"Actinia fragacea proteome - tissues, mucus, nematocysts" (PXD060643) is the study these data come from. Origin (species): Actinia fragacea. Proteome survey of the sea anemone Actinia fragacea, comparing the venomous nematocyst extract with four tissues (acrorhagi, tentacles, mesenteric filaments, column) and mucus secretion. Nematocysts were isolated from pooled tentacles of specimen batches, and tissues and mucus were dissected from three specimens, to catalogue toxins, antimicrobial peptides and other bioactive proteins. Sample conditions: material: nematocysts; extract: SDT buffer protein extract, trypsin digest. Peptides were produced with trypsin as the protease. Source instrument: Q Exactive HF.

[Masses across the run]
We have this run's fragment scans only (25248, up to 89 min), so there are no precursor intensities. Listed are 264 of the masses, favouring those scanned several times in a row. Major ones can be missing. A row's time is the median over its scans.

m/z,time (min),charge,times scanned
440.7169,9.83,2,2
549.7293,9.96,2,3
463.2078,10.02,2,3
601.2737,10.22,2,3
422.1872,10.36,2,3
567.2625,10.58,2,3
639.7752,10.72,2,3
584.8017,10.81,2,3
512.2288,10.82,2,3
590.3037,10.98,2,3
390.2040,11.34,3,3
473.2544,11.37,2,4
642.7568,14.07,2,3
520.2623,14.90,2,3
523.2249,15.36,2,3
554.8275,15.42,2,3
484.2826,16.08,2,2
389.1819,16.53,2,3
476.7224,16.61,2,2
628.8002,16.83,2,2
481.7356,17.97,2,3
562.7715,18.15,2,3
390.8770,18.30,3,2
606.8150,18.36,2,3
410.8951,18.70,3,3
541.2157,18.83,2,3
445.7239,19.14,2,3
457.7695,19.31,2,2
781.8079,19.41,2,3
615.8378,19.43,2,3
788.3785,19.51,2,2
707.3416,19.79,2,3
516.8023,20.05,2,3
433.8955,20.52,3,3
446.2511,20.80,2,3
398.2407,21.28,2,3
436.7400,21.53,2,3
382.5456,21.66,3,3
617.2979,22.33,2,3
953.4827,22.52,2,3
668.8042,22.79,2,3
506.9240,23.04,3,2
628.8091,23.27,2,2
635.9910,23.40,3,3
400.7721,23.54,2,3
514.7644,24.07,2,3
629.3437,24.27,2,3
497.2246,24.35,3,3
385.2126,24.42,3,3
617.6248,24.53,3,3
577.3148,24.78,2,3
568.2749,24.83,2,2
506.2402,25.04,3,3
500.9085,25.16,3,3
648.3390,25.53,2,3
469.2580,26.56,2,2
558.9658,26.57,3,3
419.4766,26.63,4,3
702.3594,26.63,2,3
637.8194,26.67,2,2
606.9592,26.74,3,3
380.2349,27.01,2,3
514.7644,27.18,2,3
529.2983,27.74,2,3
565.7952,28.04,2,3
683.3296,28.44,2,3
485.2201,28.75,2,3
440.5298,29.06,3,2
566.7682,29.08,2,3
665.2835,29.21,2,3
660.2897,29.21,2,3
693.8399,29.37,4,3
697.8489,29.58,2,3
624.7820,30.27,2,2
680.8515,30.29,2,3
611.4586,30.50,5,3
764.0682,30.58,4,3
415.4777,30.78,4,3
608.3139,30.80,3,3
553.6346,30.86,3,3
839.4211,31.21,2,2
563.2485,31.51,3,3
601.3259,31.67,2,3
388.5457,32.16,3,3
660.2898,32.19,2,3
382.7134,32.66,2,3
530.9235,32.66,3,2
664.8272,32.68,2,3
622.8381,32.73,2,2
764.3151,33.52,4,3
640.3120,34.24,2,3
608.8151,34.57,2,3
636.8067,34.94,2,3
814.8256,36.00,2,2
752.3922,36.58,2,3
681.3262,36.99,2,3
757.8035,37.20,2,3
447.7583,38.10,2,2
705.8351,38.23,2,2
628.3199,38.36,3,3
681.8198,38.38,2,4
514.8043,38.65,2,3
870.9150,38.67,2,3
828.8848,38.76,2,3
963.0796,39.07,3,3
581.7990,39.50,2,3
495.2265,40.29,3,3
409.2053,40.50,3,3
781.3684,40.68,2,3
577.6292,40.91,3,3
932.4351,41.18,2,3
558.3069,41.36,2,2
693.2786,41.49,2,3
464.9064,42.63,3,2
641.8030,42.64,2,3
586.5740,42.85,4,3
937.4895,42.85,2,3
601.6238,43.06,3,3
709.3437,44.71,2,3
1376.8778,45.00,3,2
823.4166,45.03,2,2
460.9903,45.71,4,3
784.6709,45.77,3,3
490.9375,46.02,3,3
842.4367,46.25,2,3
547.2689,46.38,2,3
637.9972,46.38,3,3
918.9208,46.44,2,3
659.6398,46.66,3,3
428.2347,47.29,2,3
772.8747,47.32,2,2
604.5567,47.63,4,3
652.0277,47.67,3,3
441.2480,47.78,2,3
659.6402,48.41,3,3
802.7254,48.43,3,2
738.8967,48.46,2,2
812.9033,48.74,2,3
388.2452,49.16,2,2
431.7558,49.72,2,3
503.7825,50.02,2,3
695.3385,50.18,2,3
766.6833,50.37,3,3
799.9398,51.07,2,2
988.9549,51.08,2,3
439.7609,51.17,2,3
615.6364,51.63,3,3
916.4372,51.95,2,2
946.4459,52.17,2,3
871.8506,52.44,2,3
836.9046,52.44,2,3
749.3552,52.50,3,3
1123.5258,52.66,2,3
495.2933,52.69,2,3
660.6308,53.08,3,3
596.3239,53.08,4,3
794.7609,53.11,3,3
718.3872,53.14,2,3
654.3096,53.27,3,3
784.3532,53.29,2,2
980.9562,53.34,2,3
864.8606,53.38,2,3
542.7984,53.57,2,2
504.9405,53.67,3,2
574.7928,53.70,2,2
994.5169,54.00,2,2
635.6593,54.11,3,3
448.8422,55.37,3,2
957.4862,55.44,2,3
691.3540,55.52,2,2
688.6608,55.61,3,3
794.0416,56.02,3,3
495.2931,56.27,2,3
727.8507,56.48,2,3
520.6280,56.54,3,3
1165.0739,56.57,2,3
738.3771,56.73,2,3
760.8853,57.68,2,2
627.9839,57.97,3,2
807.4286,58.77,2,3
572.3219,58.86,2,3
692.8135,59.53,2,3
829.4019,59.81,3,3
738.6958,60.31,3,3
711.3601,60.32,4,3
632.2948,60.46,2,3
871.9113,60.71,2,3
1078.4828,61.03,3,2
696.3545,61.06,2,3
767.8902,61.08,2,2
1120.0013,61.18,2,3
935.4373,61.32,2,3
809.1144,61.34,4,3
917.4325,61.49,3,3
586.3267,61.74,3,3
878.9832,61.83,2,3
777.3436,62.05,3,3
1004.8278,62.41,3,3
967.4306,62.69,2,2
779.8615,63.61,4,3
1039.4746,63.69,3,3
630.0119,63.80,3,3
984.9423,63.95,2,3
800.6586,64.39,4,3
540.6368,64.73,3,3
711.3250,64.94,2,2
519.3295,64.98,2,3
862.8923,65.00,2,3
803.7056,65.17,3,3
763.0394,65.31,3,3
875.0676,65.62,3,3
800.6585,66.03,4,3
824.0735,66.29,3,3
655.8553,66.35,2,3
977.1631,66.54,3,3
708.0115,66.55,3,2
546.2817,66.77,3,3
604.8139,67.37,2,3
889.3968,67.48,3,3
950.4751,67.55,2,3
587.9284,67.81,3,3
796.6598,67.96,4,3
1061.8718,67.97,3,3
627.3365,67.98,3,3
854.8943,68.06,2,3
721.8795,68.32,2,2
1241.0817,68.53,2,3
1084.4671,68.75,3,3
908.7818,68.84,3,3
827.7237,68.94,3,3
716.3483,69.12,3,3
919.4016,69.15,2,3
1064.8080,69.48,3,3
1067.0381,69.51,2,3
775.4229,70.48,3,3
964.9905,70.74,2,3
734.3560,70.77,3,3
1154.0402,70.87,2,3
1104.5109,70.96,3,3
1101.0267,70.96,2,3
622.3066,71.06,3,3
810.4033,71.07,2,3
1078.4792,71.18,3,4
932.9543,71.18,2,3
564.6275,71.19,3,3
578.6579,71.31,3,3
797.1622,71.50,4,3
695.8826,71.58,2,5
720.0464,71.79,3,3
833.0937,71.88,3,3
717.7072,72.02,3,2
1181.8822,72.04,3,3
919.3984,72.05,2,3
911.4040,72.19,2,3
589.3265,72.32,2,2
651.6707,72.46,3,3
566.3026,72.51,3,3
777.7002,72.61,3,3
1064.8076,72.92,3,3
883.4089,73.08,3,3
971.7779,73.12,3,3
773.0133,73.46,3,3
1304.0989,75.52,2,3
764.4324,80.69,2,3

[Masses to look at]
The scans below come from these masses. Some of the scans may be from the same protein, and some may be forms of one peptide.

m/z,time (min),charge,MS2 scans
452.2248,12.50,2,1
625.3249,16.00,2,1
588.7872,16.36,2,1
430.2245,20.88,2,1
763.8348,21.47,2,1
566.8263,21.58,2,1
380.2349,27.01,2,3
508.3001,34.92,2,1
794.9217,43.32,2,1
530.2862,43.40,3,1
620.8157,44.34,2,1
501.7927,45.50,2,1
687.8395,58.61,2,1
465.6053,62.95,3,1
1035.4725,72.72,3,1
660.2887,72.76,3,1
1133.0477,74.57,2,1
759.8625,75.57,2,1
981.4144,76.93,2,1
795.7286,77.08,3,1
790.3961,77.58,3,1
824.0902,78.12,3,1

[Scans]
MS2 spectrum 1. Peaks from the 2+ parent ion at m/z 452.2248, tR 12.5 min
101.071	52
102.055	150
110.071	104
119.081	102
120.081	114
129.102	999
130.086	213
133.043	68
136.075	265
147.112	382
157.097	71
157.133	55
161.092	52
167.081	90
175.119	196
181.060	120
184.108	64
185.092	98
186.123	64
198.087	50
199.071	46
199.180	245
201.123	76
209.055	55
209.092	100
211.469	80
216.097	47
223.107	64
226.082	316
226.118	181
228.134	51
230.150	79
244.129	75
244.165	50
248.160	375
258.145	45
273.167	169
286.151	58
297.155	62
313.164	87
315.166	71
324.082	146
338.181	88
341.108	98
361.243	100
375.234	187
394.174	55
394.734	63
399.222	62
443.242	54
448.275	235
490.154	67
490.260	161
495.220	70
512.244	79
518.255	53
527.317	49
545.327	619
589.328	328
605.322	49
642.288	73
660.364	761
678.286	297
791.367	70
ID: ENDPSLTK
Reliability: 99%
Protein: Tropomodulin-1-like (LOC116299878, A0A6P8IEN3, Actinia tenebrosa)
Fragment matches:
147.11 → y1+
248.16 → y2+
361.24 → y3+
448.28 → y4+
545.33 → y5+
273.17 → y5++
129.10 → y1-H2O+
130.09 → y1-NH3+
230.15 → y2-H2O+
527.32 → y5-H2O+
226.08 → b2-H2O+
341.11 → b3-H2O+
102.06 → a1+
216.10 → a2+
399.22 → internal PSLT
Likely co-fragmented peptide: DKAVDSLR, charge 2, m/z 452.25; its peaks: y1+ 175.12, b2+ 244.13, b3+ 315.17, y3+ 375.23, y4+ 490.26, y5+ 589.33, y6+ 660.36

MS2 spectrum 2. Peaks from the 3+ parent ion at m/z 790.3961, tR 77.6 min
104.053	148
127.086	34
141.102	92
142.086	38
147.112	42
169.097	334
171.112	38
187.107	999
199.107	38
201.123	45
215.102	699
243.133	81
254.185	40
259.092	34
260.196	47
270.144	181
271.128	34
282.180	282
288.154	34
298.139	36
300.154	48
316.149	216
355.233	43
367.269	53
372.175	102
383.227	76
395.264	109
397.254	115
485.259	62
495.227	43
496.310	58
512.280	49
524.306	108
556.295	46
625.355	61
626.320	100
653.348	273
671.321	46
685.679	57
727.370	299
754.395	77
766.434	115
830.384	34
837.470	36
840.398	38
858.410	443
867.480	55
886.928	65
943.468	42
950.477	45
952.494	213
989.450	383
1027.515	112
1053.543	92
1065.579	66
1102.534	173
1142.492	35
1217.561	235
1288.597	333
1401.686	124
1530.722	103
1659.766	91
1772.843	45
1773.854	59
ID: DVTPAILEEIADLMMTNDHLK
Reliability: 99%
Protein: Tropomodulin-1-like (LOC116299878, A0A6P8IEN3, Actinia tenebrosa)
Fragment matches:
147.11 → y1+
260.20 → y2+
397.25 → y3+
512.28 → y4+
626.32 → y5+
727.37 → y6+
858.41 → y7+
989.45 → y8+
495.23 → y8++
1102.53 → y9+
1217.56 → y10+
1288.60 → y11+
1401.69 → y12+
1530.72 → y13+
1659.77 → y14+
830.38 → y14++
1772.84 → y15+
886.93 → y15++
943.47 → y16++
1027.52 → y18++
215.10 → b2+
316.15 → b3+
840.40 → y7-H2O+
298.14 → b3-H2O+
950.48 → b9-H2O+
187.11 → a2+
288.15 → a3+
141.10 → internal PA-CO
169.10 → internal PA
171.11 → internal TP-CO
199.11 → internal TP
201.12 → internal VT
243.13 → internal LE
259.09 → internal EE
270.14 → internal TPA
282.18 → internal PAI
300.15 → internal IAD
372.18 → internal LEE
383.23 → internal TPAI
395.26 → internal PAIL
485.26 → internal ILEE
524.31 → internal PAILE
653.35 → internal PAILEE
104.05 → immonium M
1773.85 → y15+ 13C

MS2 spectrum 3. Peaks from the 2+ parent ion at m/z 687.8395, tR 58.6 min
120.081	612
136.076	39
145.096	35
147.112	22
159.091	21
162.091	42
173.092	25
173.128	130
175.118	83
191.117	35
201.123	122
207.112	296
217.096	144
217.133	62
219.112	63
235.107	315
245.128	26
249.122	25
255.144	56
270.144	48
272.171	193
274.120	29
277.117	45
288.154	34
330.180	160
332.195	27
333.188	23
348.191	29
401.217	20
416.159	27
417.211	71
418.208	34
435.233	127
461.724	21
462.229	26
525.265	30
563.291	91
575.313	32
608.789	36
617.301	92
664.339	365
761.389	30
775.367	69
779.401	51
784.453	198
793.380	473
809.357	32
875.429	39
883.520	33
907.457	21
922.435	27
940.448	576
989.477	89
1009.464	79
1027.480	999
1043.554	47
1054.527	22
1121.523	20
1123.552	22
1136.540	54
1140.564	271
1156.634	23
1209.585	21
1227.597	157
ID: FSLSFETQYPR
Reliability: 99%
Protein: Tropomodulin-1-like (LOC116299878, A0A6P8IEN3, Actinia tenebrosa)
Fragment matches:
175.12 → y1+
272.17 → y2+
435.23 → y3+
563.29 → y4+
664.34 → y5+
793.38 → y6+
1027.48 → y8+
1140.56 → y9+
1227.60 → y10+
235.11 → b2+
348.19 → b3+
255.14 → y2-NH3+
418.21 → y3-NH3+
775.37 → y6-H2O+
461.72 → y7-H2O++
1009.46 → y8-H2O+
1209.59 → y10-H2O+
217.10 → b2-H2O+
330.18 → b3-H2O+
417.21 → b4-H2O+
922.44 → b8-H2O+
207.11 → a2+
173.13 → internal SL-CO
201.12 → internal SL
249.12 → internal FE-CO
270.14 → internal SLS-H2O
277.12 → internal FE
288.15 → internal SLS
120.08 → immonium F
136.08 → immonium Y
Likely co-fragmented peptide: AAPFNNWLESAR, charge 2, m/z 688.34; its peaks: y3+ 333.19, y4+ 462.23, y5+ 575.31, y6+ 761.39, y7+ 875.43, y8+ 989.48, y9+ 1136.54

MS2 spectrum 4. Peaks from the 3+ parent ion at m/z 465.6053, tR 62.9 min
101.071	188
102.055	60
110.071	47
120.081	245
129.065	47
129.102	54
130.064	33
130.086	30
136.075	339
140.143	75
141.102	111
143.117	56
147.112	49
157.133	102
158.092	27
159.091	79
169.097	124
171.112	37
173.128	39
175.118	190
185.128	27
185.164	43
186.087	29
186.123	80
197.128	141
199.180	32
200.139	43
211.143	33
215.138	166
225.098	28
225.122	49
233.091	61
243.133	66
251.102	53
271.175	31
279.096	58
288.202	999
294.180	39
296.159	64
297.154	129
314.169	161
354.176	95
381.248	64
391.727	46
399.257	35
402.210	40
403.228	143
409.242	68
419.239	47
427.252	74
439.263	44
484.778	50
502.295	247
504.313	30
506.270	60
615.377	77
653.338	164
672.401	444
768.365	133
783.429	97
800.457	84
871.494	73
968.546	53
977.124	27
ID: EIAIPAQGIVDIR
Reliability: 99%
Protein: Transcriptional activator protein Pur-beta-B-like isoform X2 (LOC116306205, A0A6P8J1Y6, Actinia tenebrosa)
Fragment matches:
175.12 → y1+
288.20 → y2+
403.23 → y3+
502.30 → y4+
615.38 → y5+
672.40 → y6+
800.46 → y7+
871.49 → y8+
968.55 → y9+
484.78 → y9++
243.13 → b2+
314.17 → b3+
427.25 → b4+
158.09 → y1-NH3+
271.18 → y2-NH3+
783.43 → y7-NH3+
391.73 → y7-H2O++
225.12 → b2-H2O+
296.16 → b3-H2O+
409.24 → b4-H2O+
102.06 → a1+
215.14 → a2+
399.26 → a4+
141.10 → internal PA-CO
143.12 → internal GI-CO
157.13 → internal IA-CO
169.10 → internal PA
171.11 → internal GI
185.13 → internal IA
186.09 → internal QG
211.14 → internal IP
297.15 → internal PAQ
354.18 → internal PAQG
101.07 → immonium Q

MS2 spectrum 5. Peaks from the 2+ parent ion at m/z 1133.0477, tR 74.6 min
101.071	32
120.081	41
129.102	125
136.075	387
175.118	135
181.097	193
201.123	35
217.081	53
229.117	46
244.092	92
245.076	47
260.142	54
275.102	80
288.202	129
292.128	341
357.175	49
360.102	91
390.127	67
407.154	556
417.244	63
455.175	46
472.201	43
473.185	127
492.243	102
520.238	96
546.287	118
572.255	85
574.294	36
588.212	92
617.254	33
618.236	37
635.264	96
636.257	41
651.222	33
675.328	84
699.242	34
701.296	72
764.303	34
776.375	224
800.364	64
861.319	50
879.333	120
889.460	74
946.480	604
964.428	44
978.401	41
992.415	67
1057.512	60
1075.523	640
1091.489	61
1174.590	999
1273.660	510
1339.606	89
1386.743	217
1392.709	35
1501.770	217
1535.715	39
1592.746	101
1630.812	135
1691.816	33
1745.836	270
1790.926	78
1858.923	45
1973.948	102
ID: YQDIDEDLVIEGLTEDEIR
Reliability: 55%
Other possibilities: YQDIDEDLIVEGLTEDEIR, 20%
Fragment matches for the first candidate:
175.12 → y1+
288.20 → y2+
417.24 → y3+
1174.59 → y10+
1273.66 → y11+
1386.74 → y12+
1501.77 → y13+
1630.81 → y14+
1745.84 → y15+
1858.92 → y16+
1973.95 → y17+
292.13 → b2+
407.15 → b3+
520.24 → b4+
635.26 → b5+
764.30 → b6+
879.33 → b7+
992.42 → b8+
1091.49 → b9+
275.10 → b2-NH3+
390.13 → b3-NH3+
617.25 → b5-H2O+
618.24 → b5-NH3+
861.32 → b7-H2O+
492.24 → a4+
964.43 → a8+
201.12 → internal DI-CO
217.08 → internal DE-CO
229.12 → internal DI
244.09 → internal QD
245.08 → internal DE
357.18 → internal QDI
360.10 → internal DED
472.20 → internal QDID
473.19 → internal DIDE
101.07 → immonium Q
136.08 → immonium Y

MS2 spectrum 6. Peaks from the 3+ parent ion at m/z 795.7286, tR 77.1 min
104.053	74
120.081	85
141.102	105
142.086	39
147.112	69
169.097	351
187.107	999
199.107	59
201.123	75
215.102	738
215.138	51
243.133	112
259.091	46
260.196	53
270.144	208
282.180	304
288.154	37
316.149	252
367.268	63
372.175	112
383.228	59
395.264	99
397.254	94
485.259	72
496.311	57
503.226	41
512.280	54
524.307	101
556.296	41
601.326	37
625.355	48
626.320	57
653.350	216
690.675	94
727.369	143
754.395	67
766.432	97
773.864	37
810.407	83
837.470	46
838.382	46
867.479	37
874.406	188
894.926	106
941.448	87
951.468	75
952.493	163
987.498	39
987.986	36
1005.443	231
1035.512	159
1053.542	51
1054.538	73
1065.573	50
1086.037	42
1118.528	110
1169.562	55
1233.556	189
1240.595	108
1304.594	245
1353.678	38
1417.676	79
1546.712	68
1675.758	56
Against scan 2, this peptide measures about 16.00 Da heavier. Shared peaks include scan 2's b2+, b3+, y1+, y2+, y3+, y4+, y5+ and y6+. Moved by the same mass, divided by the ion's charge: scan 2's y7+ to 874.41, y8+ to 1005.44, y8++ to 503.23, y9+ to 1118.53, y10+ to 1233.56.
ID: DVTPAILEEIADLMM[+15.9949]TNDHLK
Reliability: 98%
Protein: Tropomodulin-1-like (LOC116299878, A0A6P8IEN3, Actinia tenebrosa)
Fragment matches:
147.11 → y1+
260.20 → y2+
397.25 → y3+
512.28 → y4+
626.32 → y5+
727.37 → y6+
874.41 → y7+
1005.44 → y8+
503.23 → y8++
1118.53 → y9+
1233.56 → y10+
1304.59 → y11+
1417.68 → y12+
1546.71 → y13+
773.86 → y13++
1675.76 → y14+
838.38 → y14++
894.93 → y15++
951.47 → y16++
1035.51 → y18++
690.68 → y18+++
1086.04 → y19++
215.10 → b2+
316.15 → b3+
810.41 → y7-CH4SO+
941.45 → y8-CH4SO+
1054.54 → y9-CH4SO+
1169.56 → y10-CH4SO+
1240.60 → y11-CH4SO+
1353.68 → y12-CH4SO+
187.11 → a2+
288.15 → a3+
141.10 → internal PA-CO
169.10 → internal PA
199.11 → internal TP
201.12 → internal VT
215.14 → internal LE-CO
243.13 → internal LE
259.09 → internal EE
270.14 → internal TPA
282.18 → internal PAI
372.18 → internal LEE
383.23 → internal TPAI
395.26 → internal PAIL
485.26 → internal ILEE
524.31 → internal PAILE
653.35 → internal PAILEE
104.05 → immonium M

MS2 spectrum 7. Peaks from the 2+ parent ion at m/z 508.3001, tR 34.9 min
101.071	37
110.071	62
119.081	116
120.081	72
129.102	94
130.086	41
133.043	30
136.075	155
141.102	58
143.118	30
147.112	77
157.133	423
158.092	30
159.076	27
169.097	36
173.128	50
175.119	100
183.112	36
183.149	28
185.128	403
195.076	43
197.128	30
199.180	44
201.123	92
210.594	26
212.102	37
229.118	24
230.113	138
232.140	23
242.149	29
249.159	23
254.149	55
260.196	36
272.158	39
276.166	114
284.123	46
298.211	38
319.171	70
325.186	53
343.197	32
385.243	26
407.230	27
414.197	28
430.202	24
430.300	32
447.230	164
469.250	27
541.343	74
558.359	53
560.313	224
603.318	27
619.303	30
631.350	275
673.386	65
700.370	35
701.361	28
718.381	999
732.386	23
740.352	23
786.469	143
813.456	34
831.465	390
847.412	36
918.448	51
ID: ALISAIQSGR
Reliability: 99%
Protein: Uncharacterized protein LOC116288640 (LOC116288640, A0A6P8H764, Actinia tenebrosa)
Fragment matches:
175.12 → y1+
232.14 → y2+
319.17 → y3+
447.23 → y4+
560.31 → y5+
631.35 → y6+
718.38 → y7+
831.47 → y8+
185.13 → b2+
298.21 → b3+
385.24 → b4+
158.09 → y1-NH3+
430.20 → y4-NH3+
700.37 → y7-H2O+
701.36 → y7-NH3+
813.46 → y8-H2O+
407.23 → y8-H2O++
157.13 → a2+
159.08 → internal SA
173.13 → internal IS-CO
183.11 → internal IS-H2O
201.12 → internal IS
242.15 → internal IQ
254.15 → internal ISA-H2O
272.16 → internal ISA
101.07 → immonium Q

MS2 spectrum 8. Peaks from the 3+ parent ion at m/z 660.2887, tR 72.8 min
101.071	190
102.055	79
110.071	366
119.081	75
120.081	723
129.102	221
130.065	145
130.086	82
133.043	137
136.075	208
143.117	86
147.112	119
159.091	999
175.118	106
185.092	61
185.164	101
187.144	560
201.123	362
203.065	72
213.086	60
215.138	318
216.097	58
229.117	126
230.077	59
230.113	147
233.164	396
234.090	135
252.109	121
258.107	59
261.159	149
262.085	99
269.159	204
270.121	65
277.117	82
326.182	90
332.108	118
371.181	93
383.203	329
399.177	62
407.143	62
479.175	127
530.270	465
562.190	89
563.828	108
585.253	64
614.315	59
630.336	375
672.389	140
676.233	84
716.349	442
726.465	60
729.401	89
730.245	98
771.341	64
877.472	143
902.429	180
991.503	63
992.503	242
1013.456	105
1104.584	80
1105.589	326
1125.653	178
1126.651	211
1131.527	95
ID: C[+57.0215]TANDNATTQWWFGGHL
Reliability: 99%
Protein: Uncharacterized protein LOC116306051 (LOC116306051, A0A6P8IXV0, Actinia tenebrosa)
Fragment matches:
269.16 → y2+
326.18 → y3+
383.20 → y4+
530.27 → y5+
716.35 → y6+
902.43 → y7+
1131.53 → y9+
262.09 → b2+
562.19 → b5+
676.23 → b6+
1013.46 → y8-NH3+
730.25 → b7-NH3+
133.04 → a1+
234.09 → a2+
230.08 → internal ND
230.11 → internal TQ
252.11 → internal GGH
399.18 → internal FGGH
101.07 → immonium Q
110.07 → immonium H
120.08 → immonium F
159.09 → immonium W

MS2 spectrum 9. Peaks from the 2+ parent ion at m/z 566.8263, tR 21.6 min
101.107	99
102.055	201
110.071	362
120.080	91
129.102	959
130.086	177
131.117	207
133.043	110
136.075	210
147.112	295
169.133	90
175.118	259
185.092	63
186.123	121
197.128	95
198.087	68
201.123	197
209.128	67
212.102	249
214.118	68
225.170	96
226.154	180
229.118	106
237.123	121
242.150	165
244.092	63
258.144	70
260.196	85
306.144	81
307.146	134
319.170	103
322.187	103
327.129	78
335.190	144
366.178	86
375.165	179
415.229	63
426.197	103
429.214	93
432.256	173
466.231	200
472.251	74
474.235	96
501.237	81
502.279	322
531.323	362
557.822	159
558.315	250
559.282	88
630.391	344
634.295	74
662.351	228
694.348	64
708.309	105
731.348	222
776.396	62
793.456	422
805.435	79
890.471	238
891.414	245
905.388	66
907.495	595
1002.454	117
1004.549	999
ID: KPNYVVIGSR
Reliability: 99%
Protein: Uncharacterized protein LOC116289832 isoform X1 (LOC116289832, A0A6P8HAJ2, Actinia tenebrosa)
Fragment matches:
175.12 → y1+
319.17 → y3+
432.26 → y4+
531.32 → y5+
630.39 → y6+
793.46 → y7+
907.50 → y8+
1004.55 → y9+
226.15 → b2+
415.23 → y4-NH3+
890.47 → y8-NH3+
209.13 → b2-NH3+
322.19 → b3-H2O+
101.11 → a1+
557.82 → precursor-H2O++
558.32 → precursor-NH3++
258.14 → internal IGS
375.17 → internal PNY
474.24 → internal PNYV
136.08 → immonium Y

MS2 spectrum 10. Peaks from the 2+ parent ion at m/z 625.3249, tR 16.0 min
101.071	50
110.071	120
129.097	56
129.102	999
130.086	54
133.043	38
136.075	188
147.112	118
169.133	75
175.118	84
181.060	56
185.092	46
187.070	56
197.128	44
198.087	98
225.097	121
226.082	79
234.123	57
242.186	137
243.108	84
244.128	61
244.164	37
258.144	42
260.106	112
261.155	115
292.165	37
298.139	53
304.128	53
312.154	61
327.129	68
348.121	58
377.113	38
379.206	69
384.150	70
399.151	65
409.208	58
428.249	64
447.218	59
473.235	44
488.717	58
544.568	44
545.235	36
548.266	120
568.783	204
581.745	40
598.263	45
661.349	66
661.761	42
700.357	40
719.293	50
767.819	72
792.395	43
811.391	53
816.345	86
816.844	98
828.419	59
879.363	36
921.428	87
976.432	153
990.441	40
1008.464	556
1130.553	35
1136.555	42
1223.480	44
ID: LKSEMITGENK
Reliability: 99%
Protein: Transcriptional activator protein Pur-beta-B-like isoform X2 (LOC116306205, A0A6P8J1Y6, Actinia tenebrosa)
Fragment matches:
147.11 → y1+
261.16 → y2+
447.22 → y4+
548.27 → y5+
661.35 → y6+
792.40 → y7+
921.43 → y8+
1008.46 → y9+
1136.56 → y10+
568.78 → y10++
242.19 → b2+
129.10 → y1-H2O+
130.09 → y1-NH3+
244.13 → y2-NH3+
348.12 → internal SEM

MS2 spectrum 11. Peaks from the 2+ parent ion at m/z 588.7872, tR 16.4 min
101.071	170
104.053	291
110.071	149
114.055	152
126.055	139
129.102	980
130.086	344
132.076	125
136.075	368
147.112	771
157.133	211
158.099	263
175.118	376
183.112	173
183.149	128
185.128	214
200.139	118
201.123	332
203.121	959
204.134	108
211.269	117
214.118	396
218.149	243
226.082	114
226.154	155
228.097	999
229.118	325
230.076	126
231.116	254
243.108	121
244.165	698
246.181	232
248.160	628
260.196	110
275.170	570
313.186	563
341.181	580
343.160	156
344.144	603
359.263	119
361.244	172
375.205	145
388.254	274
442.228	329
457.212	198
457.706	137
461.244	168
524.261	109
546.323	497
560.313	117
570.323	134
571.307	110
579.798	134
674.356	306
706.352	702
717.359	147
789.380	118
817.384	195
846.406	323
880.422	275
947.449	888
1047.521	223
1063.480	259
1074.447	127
ID: LDNQC[+57.0215]GTLGAK
Reliability: 99%
Protein: Tropomodulin-1-like (LOC116299878, A0A6P8IEN3, Actinia tenebrosa)
Fragment matches:
147.11 → y1+
218.15 → y2+
275.17 → y3+
388.25 → y4+
546.32 → y6+
706.35 → y7+
1063.48 → y10+
229.12 → b2+
343.16 → b3+
129.10 → y1-H2O+
130.09 → y1-NH3+
200.14 → y2-H2O+
817.38 → y8-NH3+
201.12 → a2+
101.07 → immonium Q

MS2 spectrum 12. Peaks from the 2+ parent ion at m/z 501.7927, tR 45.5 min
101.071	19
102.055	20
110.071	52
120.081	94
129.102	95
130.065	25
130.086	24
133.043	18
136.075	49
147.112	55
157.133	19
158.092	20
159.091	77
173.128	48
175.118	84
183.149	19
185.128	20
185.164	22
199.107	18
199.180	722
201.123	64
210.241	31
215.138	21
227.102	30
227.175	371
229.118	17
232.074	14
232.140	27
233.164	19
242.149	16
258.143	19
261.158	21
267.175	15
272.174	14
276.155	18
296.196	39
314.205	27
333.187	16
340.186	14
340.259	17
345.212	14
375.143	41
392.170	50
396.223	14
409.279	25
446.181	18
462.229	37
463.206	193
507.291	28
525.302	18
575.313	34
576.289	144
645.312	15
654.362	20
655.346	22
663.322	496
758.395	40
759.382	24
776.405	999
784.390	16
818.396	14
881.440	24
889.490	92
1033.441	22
ID: IILSLAC[+57.0215]GR
Reliability: 99%
Protein: Transcriptional activator protein Pur-beta-B-like isoform X2 (LOC116306205, A0A6P8J1Y6, Actinia tenebrosa)
Fragment matches:
175.12 → y1+
232.14 → y2+
392.17 → y3+
463.21 → y4+
576.29 → y5+
663.32 → y6+
776.41 → y7+
889.49 → y8+
227.18 → b2+
340.26 → b3+
158.09 → y1-NH3+
375.14 → y3-NH3+
446.18 → y4-NH3+
645.31 → y6-H2O+
758.40 → y7-H2O+
759.38 → y7-NH3+
409.28 → b4-H2O+
199.18 → a2+
157.13 → internal LA-CO
173.13 → internal LS-CO
185.13 → internal LA
201.12 → internal LS
232.07 → internal AC[+57.0215]
296.20 → internal ILS-H2O
314.21 → internal ILS
133.04 → immonium C(cam)

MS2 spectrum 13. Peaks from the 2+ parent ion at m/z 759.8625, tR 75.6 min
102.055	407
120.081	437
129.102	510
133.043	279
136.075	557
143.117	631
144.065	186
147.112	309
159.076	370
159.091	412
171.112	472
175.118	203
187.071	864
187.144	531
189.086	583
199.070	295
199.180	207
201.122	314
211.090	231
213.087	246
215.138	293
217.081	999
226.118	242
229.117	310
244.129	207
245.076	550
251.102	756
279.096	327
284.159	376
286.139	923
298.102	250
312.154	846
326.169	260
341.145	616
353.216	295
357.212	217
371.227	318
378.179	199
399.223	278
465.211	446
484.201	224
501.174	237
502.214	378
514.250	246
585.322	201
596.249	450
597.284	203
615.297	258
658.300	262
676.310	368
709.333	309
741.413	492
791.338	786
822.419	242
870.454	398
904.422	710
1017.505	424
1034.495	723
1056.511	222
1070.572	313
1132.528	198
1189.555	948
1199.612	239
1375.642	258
ID: DTIGDLLDKVEGED
Reliability: 99%
Protein: Transcriptional activator protein Pur-beta-B-like isoform X2 (LOC116306205, A0A6P8J1Y6, Actinia tenebrosa)
Fragment matches:
676.31 → y6+
791.34 → y7+
904.42 → y8+
1017.51 → y9+
1132.53 → y10+
1189.56 → y11+
217.08 → b2+
502.21 → b5+
615.30 → b6+
1070.57 → b10+
1199.61 → b11+
245.08 → y2-H2O+
658.30 → y6-H2O+
199.07 → b2-H2O+
312.15 → b3-H2O+
484.20 → b5-H2O+
597.28 → b6-H2O+
189.09 → a2+
286.14 → internal IGD
357.21 → internal LDK
399.22 → internal IGDL
102.06 → immonium E

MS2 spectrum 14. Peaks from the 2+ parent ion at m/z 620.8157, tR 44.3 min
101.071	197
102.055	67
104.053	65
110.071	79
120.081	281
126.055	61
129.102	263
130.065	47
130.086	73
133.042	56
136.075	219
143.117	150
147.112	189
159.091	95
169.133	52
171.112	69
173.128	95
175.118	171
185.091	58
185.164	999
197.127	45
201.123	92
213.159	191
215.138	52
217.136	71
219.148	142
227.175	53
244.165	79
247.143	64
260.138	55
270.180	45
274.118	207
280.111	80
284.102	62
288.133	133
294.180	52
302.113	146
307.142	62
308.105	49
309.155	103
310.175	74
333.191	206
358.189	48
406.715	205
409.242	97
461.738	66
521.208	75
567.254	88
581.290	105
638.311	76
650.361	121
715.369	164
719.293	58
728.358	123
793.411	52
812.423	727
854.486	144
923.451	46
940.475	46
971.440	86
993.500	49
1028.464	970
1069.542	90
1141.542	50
ID: VIGGGEFGDVYK
Reliability: 99%
Protein: receptor protein-tyrosine kinase (LOC116296531, A0A6P8HVI3, Actinia tenebrosa)
Fragment matches:
147.11 → y1+
310.18 → y2+
409.24 → y3+
581.29 → y5+
728.36 → y6+
971.44 → y9+
1028.46 → y10+
1141.54 → y11+
213.16 → b2+
270.18 → b3+
129.10 → y1-H2O+
130.09 → y1-NH3+
185.16 → a2+
102.06 → immonium E
120.08 → immonium F
136.08 → immonium Y

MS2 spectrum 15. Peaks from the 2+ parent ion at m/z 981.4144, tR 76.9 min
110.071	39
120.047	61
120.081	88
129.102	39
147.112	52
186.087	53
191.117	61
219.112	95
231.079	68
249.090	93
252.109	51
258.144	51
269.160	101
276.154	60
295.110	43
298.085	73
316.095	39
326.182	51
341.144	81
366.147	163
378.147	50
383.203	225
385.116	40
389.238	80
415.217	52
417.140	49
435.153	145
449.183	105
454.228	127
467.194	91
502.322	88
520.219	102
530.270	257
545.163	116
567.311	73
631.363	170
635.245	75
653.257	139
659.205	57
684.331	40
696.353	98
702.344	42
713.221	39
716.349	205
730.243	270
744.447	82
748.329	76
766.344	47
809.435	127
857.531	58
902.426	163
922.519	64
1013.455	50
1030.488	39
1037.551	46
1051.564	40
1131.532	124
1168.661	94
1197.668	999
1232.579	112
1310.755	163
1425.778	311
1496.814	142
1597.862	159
Compared with scan 8, the neutral mass is about 17.03 Da lighter. The peaks in common include scan 8's y2+, y3+, y4+, y5+, y6+, y7+ and y9+. Shifted by that mass: scan 8's b5+ to 545.16, b6+ to 659.21.
ID: C[+39.9949]TANDNATTQWWFGGHL
Reliability: 70%
Protein: Uncharacterized protein LOC116306051 (LOC116306051, A0A6P8IXV0, Actinia tenebrosa), if the peptide is right
Fragment matches:
269.16 → y2+
326.18 → y3+
383.20 → y4+
530.27 → y5+
716.35 → y6+
902.43 → y7+
1030.49 → y8+
1131.53 → y9+
1232.58 → y10+
316.10 → b3+
545.16 → b5+
659.21 → b6+
730.24 → b7+
1013.46 → y8-NH3+
298.09 → b3-H2O+
713.22 → b7-NH3+
252.11 → internal GGH
110.07 → immonium H
120.08 → immonium F

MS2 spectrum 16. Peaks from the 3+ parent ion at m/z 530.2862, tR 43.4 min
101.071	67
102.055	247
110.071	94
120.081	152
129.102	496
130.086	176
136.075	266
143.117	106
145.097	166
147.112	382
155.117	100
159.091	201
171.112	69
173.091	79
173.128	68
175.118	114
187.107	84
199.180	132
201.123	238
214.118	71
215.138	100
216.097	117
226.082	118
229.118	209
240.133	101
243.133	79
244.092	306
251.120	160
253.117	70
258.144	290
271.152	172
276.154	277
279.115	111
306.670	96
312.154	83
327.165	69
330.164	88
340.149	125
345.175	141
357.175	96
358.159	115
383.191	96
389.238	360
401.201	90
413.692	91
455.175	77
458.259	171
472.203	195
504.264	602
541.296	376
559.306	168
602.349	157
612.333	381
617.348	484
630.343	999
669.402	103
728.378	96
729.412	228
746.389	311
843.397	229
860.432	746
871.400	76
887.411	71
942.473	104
ID: KTDLTAVNELDLEK
Reliability: 99%
Protein: Tropomodulin-1-like (LOC116299878, A0A6P8IEN3, Actinia tenebrosa)
Fragment matches:
147.11 → y1+
276.15 → y2+
389.24 → y3+
504.26 → y4+
617.35 → y5+
746.39 → y6+
860.43 → y7+
345.18 → b3+
173.09 → b3++
458.26 → b4+
559.31 → b5+
630.34 → b6+
729.41 → b7+
129.10 → y1-H2O+
130.09 → y1-NH3+
258.14 → y2-H2O+
728.38 → y6-H2O+
942.47 → y8-NH3+
327.17 → b3-H2O+
541.30 → b5-H2O+
271.15 → b5-H2O++
612.33 → b6-H2O+
306.67 → b6-H2O++
602.35 → a6+
143.12 → internal AV-CO
171.11 → internal AV
201.12 → internal DL-CO
214.12 → internal VN
215.14 → internal LT
216.10 → internal NE-CO
226.08 → internal NE-H2O
229.12 → internal DL
243.13 → internal EL
244.09 → internal NE
312.15 → internal TDL-H2O
330.16 → internal TDL
340.15 → internal ELD-H2O
357.18 → internal NEL
358.16 → internal ELD
401.20 → internal DLTA
472.20 → internal NELD
102.06 → immonium E

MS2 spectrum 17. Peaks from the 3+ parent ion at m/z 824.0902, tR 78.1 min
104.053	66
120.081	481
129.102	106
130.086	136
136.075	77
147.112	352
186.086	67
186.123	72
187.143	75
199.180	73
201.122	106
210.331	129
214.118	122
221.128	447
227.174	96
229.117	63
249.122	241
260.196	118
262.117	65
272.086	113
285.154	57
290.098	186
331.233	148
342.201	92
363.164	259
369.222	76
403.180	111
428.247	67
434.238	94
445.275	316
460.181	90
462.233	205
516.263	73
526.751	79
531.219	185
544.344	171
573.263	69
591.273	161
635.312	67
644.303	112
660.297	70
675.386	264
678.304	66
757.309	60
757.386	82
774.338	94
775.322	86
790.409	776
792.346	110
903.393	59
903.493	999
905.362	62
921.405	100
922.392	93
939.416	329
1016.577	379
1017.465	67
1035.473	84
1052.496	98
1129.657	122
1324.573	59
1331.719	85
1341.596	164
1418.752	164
ID: TFNVESNFLSSDLLLDMVNAIK
Reliability: 99%
Protein: Tropomodulin-1-like (LOC116299878, A0A6P8IEN3, Actinia tenebrosa)
Fragment matches:
147.11 → y1+
260.20 → y2+
331.23 → y3+
445.28 → y4+
544.34 → y5+
675.39 → y6+
790.41 → y7+
903.49 → y8+
1016.58 → y9+
1129.66 → y10+
1331.72 → y12+
1418.75 → y13+
249.12 → b2+
363.16 → b3+
462.23 → b4+
591.27 → b5+
678.30 → b6+
792.35 → b7+
939.42 → b8+
1052.50 → b9+
1341.60 → b12+
129.10 → y1-H2O+
130.09 → y1-NH3+
428.25 → y4-NH3+
573.26 → b5-H2O+
660.30 → b6-H2O+
774.34 → b7-H2O+
775.32 → b7-NH3+
921.41 → b8-H2O+
922.39 → b8-NH3+
1035.47 → b9-NH3+
1324.57 → b12-NH3+
221.13 → a2+
434.24 → a4+
186.09 → internal NA
186.12 → internal NV-CO
199.18 → internal LL-CO
201.12 → internal LS
214.12 → internal NV
227.17 → internal LL
229.12 → internal VE
262.12 → internal FN
272.09 → internal SSD-H2O
285.15 → internal VNA
290.10 → internal SSD
342.20 → internal DLL
403.18 → internal LSSD
460.18 → internal DMVN
104.05 → immonium M
120.08 → immonium F

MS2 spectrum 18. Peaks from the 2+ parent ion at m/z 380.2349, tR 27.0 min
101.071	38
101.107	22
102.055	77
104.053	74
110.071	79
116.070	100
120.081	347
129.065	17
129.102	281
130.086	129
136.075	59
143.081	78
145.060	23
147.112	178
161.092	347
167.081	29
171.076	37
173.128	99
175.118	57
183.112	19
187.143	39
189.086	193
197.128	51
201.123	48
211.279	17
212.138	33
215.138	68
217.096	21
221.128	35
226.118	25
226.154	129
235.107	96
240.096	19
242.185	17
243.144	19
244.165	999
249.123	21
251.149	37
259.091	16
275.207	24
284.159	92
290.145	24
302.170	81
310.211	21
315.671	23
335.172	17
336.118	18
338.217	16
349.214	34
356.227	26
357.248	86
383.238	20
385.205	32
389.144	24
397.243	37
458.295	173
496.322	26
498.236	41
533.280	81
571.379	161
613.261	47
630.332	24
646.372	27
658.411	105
ID: TSITIPK
Reliability: 99%
Protein: Transcriptional activator protein Pur-beta-B-like isoform X2 (LOC116306205, A0A6P8J1Y6, Actinia tenebrosa)
Fragment matches:
147.11 → y1+
244.17 → y2+
357.25 → y3+
458.30 → y4+
571.38 → y5+
658.41 → y6+
189.09 → b2+
302.17 → b3+
129.10 → y1-H2O+
130.09 → y1-NH3+
226.15 → y2-H2O+
171.08 → b2-H2O+
284.16 → b3-H2O+
385.21 → b4-H2O+
161.09 → a2+
173.13 → internal SI-CO
183.11 → internal SI-H2O
187.14 → internal IT-CO
197.13 → internal IT-H2O
201.12 → internal SI
215.14 → internal IT
101.11 → immonium K

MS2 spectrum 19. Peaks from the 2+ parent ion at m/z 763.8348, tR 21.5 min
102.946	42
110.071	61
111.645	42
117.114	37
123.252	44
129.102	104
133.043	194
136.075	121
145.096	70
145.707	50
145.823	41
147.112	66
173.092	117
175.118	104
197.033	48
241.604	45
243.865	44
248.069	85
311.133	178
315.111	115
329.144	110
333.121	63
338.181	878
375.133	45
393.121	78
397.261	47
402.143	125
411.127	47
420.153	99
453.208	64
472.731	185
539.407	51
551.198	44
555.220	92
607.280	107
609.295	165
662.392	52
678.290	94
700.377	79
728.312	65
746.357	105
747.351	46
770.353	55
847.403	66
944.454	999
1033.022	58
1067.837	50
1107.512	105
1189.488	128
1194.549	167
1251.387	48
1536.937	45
ID: ATC[+57.0215]SYPTHGVDYR
Reliability: 99%
Protein: Uncharacterized protein LOC116306051 (LOC116306051, A0A6P8IXV0, Actinia tenebrosa)
Fragment matches:
175.12 → y1+
338.18 → y2+
453.21 → y3+
609.30 → y5+
746.36 → y6+
847.40 → y7+
944.45 → y8+
472.73 → y8++
1107.51 → y9+
1194.55 → y10+
728.31 → y12++
173.09 → b2+
333.12 → b3+
420.15 → b4+
1189.49 → b11+
315.11 → b3-H2O+
402.14 → b4-H2O+
145.10 → a2+
248.07 → internal C[+57.0215]S
607.28 → internal PTHGVD
110.07 → immonium H
133.04 → immonium C(cam)
136.08 → immonium Y

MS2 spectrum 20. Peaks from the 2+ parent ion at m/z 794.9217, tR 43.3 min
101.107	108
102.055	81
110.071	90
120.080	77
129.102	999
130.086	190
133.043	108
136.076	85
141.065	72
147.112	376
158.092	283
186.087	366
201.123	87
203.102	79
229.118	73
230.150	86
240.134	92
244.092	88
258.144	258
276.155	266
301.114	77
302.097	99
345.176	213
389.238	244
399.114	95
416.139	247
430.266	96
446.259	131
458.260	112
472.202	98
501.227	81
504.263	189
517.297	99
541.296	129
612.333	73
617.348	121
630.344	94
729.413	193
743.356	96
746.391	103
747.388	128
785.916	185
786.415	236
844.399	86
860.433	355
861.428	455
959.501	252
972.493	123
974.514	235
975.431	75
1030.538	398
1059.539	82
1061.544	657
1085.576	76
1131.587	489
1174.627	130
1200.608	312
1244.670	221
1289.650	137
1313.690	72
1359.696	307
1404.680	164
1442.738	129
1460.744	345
The same neutral mass as scan 16, in a different charge state and at about the same time. Recurring here: scan 16's b7+, y1+, y2+, y3+, y4+, y5+, y6+ and y7+.
ID: KTDLTAVNELDLEK
Reliability: 99%
Protein: Tropomodulin-1-like (LOC116299878, A0A6P8IEN3, Actinia tenebrosa)
Fragment matches:
147.11 → y1+
276.16 → y2+
389.24 → y3+
504.26 → y4+
617.35 → y5+
746.39 → y6+
860.43 → y7+
959.50 → y8+
1030.54 → y9+
1131.59 → y10+
1244.67 → y11+
1359.70 → y12+
1460.74 → y13+
230.15 → b2+
345.18 → b3+
458.26 → b4+
630.34 → b6+
729.41 → b7+
972.49 → b9+
1085.58 → b10+
1200.61 → b11+
1313.69 → b12+
1442.74 → b13+
129.10 → y1-H2O+
130.09 → y1-NH3+
258.14 → y2-H2O+
541.30 → b5-H2O+
612.33 → b6-H2O+
101.11 → a1+
430.27 → a4+
785.92 → precursor-H2O++
786.42 → precursor-NH3++
201.12 → internal DL-CO
229.12 → internal DL
244.09 → internal NE
472.20 → internal NELD
102.06 → immonium E

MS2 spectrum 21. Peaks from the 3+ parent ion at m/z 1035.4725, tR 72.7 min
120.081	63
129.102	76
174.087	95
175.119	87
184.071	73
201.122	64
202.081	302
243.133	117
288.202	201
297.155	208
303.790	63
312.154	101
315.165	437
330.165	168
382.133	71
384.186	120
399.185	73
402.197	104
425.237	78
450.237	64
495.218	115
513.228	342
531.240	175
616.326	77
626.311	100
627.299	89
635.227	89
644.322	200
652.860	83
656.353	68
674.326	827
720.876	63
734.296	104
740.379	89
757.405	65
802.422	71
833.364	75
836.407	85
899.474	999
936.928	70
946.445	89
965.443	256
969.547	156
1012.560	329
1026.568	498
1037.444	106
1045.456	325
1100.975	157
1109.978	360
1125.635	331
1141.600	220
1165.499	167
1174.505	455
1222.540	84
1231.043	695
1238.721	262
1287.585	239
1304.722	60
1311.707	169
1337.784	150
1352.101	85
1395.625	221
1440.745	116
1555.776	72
ID: NSLSEILEEC[+57.0215]GSDDDEGLELPKPC[+57.0215]ELR
Reliability: 99%
Protein: Transcriptional activator protein Pur-beta-B-like isoform X2 (LOC116306205, A0A6P8J1Y6, Actinia tenebrosa)
Fragment matches:
175.12 → y1+
288.20 → y2+
674.33 → y5+
802.42 → y6+
899.47 → y7+
450.24 → y7++
1012.56 → y8+
1141.60 → y9+
1311.71 → y11+
656.35 → y11++
1440.75 → y12+
720.88 → y12++
1555.78 → y13+
936.93 → y16++
965.44 → y17++
1045.46 → y18++
1109.98 → y19++
1174.51 → y20++
1231.04 → y21++
1287.59 → y22++
1352.10 → y23++
1395.63 → y24++
202.08 → b2+
315.17 → b3+
402.20 → b4+
531.24 → b5+
644.32 → b6+
757.41 → b7+
1100.98 → y19-H2O++
1165.50 → y20-H2O++
1222.54 → y21-NH3++
184.07 → b2-H2O+
297.16 → b3-H2O+
384.19 → b4-H2O+
513.23 → b5-H2O+
626.31 → b6-H2O+
627.30 → b6-NH3+
740.38 → b7-NH3+
174.09 → a2+
616.33 → a6+
201.12 → internal SL
243.13 → internal EI
312.15 → internal LSE-H2O
330.17 → internal LSE

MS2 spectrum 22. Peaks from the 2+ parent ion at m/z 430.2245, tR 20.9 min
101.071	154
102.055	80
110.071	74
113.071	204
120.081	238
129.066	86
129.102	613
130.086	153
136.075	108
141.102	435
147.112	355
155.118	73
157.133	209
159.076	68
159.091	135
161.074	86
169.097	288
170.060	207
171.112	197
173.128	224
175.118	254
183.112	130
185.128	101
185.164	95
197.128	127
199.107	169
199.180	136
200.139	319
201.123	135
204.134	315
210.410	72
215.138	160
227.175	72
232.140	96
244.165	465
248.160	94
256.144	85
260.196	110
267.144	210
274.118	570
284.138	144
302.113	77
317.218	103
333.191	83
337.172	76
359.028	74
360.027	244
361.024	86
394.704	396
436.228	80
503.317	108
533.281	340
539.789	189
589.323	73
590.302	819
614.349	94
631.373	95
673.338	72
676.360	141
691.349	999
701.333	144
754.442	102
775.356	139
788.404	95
ID: APTGPFNR
Reliability: 99%
Protein: Tropomodulin-1-like (LOC116299878, A0A6P8IEN3, Actinia tenebrosa)
Fragment matches:
175.12 → y1+
436.23 → y3+
533.28 → y4+
267.14 → y4++
590.30 → y5+
691.35 → y6+
788.40 → y7+
394.70 → y7++
169.10 → b2+
673.34 → y6-H2O+
337.17 → y6-H2O++
141.10 → a2+
120.08 → immonium F

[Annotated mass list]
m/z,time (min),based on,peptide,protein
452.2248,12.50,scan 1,ENDPSLTK,Tropomodulin-1-like (A0A6P8IEN3)
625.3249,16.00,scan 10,LKSEMITGENK,Transcriptional activator protein Pur-beta-B-like isoform X2 (A0A6P8J1Y6)
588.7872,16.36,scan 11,LDNQC[+57.0215]GTLGAK,Tropomodulin-1-like (A0A6P8IEN3)
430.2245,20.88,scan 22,APTGPFNR,Tropomodulin-1-like (A0A6P8IEN3)
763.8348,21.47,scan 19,ATC[+57.0215]SYPTHGVDYR,Uncharacterized protein LOC116306051 (A0A6P8IXV0)
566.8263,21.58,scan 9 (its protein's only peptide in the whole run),KPNYVVIGSR,Uncharacterized protein LOC116289832 isoform X1 (A0A6P8HAJ2) (rests on one peptide)
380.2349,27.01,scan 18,TSITIPK,Transcriptional activator protein Pur-beta-B-like isoform X2 (A0A6P8J1Y6)
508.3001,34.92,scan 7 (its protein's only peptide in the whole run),ALISAIQSGR,Uncharacterized protein LOC116288640 (A0A6P8H764) (rests on one peptide)
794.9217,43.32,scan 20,KTDLTAVNELDLEK,Tropomodulin-1-like (A0A6P8IEN3)
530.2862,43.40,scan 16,KTDLTAVNELDLEK,Tropomodulin-1-like (A0A6P8IEN3)
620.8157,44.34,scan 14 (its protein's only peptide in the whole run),VIGGGEFGDVYK,receptor protein-tyrosine kinase (A0A6P8HVI3) (rests on one peptide)
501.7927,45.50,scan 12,IILSLAC[+57.0215]GR,Transcriptional activator protein Pur-beta-B-like isoform X2 (A0A6P8J1Y6)
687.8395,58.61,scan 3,FSLSFETQYPR,Tropomodulin-1-like (A0A6P8IEN3)
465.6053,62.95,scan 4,EIAIPAQGIVDIR,Transcriptional activator protein Pur-beta-B-like isoform X2 (A0A6P8J1Y6)
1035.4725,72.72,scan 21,NSLSEILEEC[+57.0215]GSDDDEGLELPKPC[+57.0215]ELR,Transcriptional activator protein Pur-beta-B-like isoform X2 (A0A6P8J1Y6)
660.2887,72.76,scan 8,C[+57.0215]TANDNATTQWWFGGHL,Uncharacterized protein LOC116306051 (A0A6P8IXV0)
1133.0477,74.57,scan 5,YQDIDEDLVIEGLTEDEIR (uncertain),-
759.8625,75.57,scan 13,DTIGDLLDKVEGED,Transcriptional activator protein Pur-beta-B-like isoform X2 (A0A6P8J1Y6)
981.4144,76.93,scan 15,C[+39.9949]TANDNATTQWWFGGHL (uncertain),"Uncharacterized protein LOC116306051 (A0A6P8IXV0), if the peptide is right"
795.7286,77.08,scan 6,DVTPAILEEIADLMM[+15.9949]TNDHLK,Tropomodulin-1-like (A0A6P8IEN3)
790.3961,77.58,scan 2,DVTPAILEEIADLMMTNDHLK,Tropomodulin-1-like (A0A6P8IEN3)
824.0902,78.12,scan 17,TFNVESNFLSSDLLLDMVNAIK,Tropomodulin-1-like (A0A6P8IEN3)

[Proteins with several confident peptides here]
- Scans 1, 2, 3, 6, 11, 16, 17, 20 and 22: 7 peptides of Tropomodulin-1-like (LOC116299878, A0A6P8IEN3, Actinia tenebrosa). These scans cover residues 60-67, 179-192, 199-206, 214-234, 263-284, 294-304 and 322-332 of its 389 residues.
- Scans 4, 10, 12, 13, 18 and 21: 6 peptides of Transcriptional activator protein Pur-beta-B-like isoform X2 (LOC116306205, A0A6P8J1Y6, Actinia tenebrosa). These scans cover residues 67-75, 106-116, 156-195, 225-231 and 239-252 of its 252 residues.
- Scans 8 and 19: 2 peptides of Uncharacterized protein LOC116306051 (LOC116306051, A0A6P8IXV0, Actinia tenebrosa). These scans cover residues 149-161 and 247-263 of its 263 residues. Scan 15 may belong here too.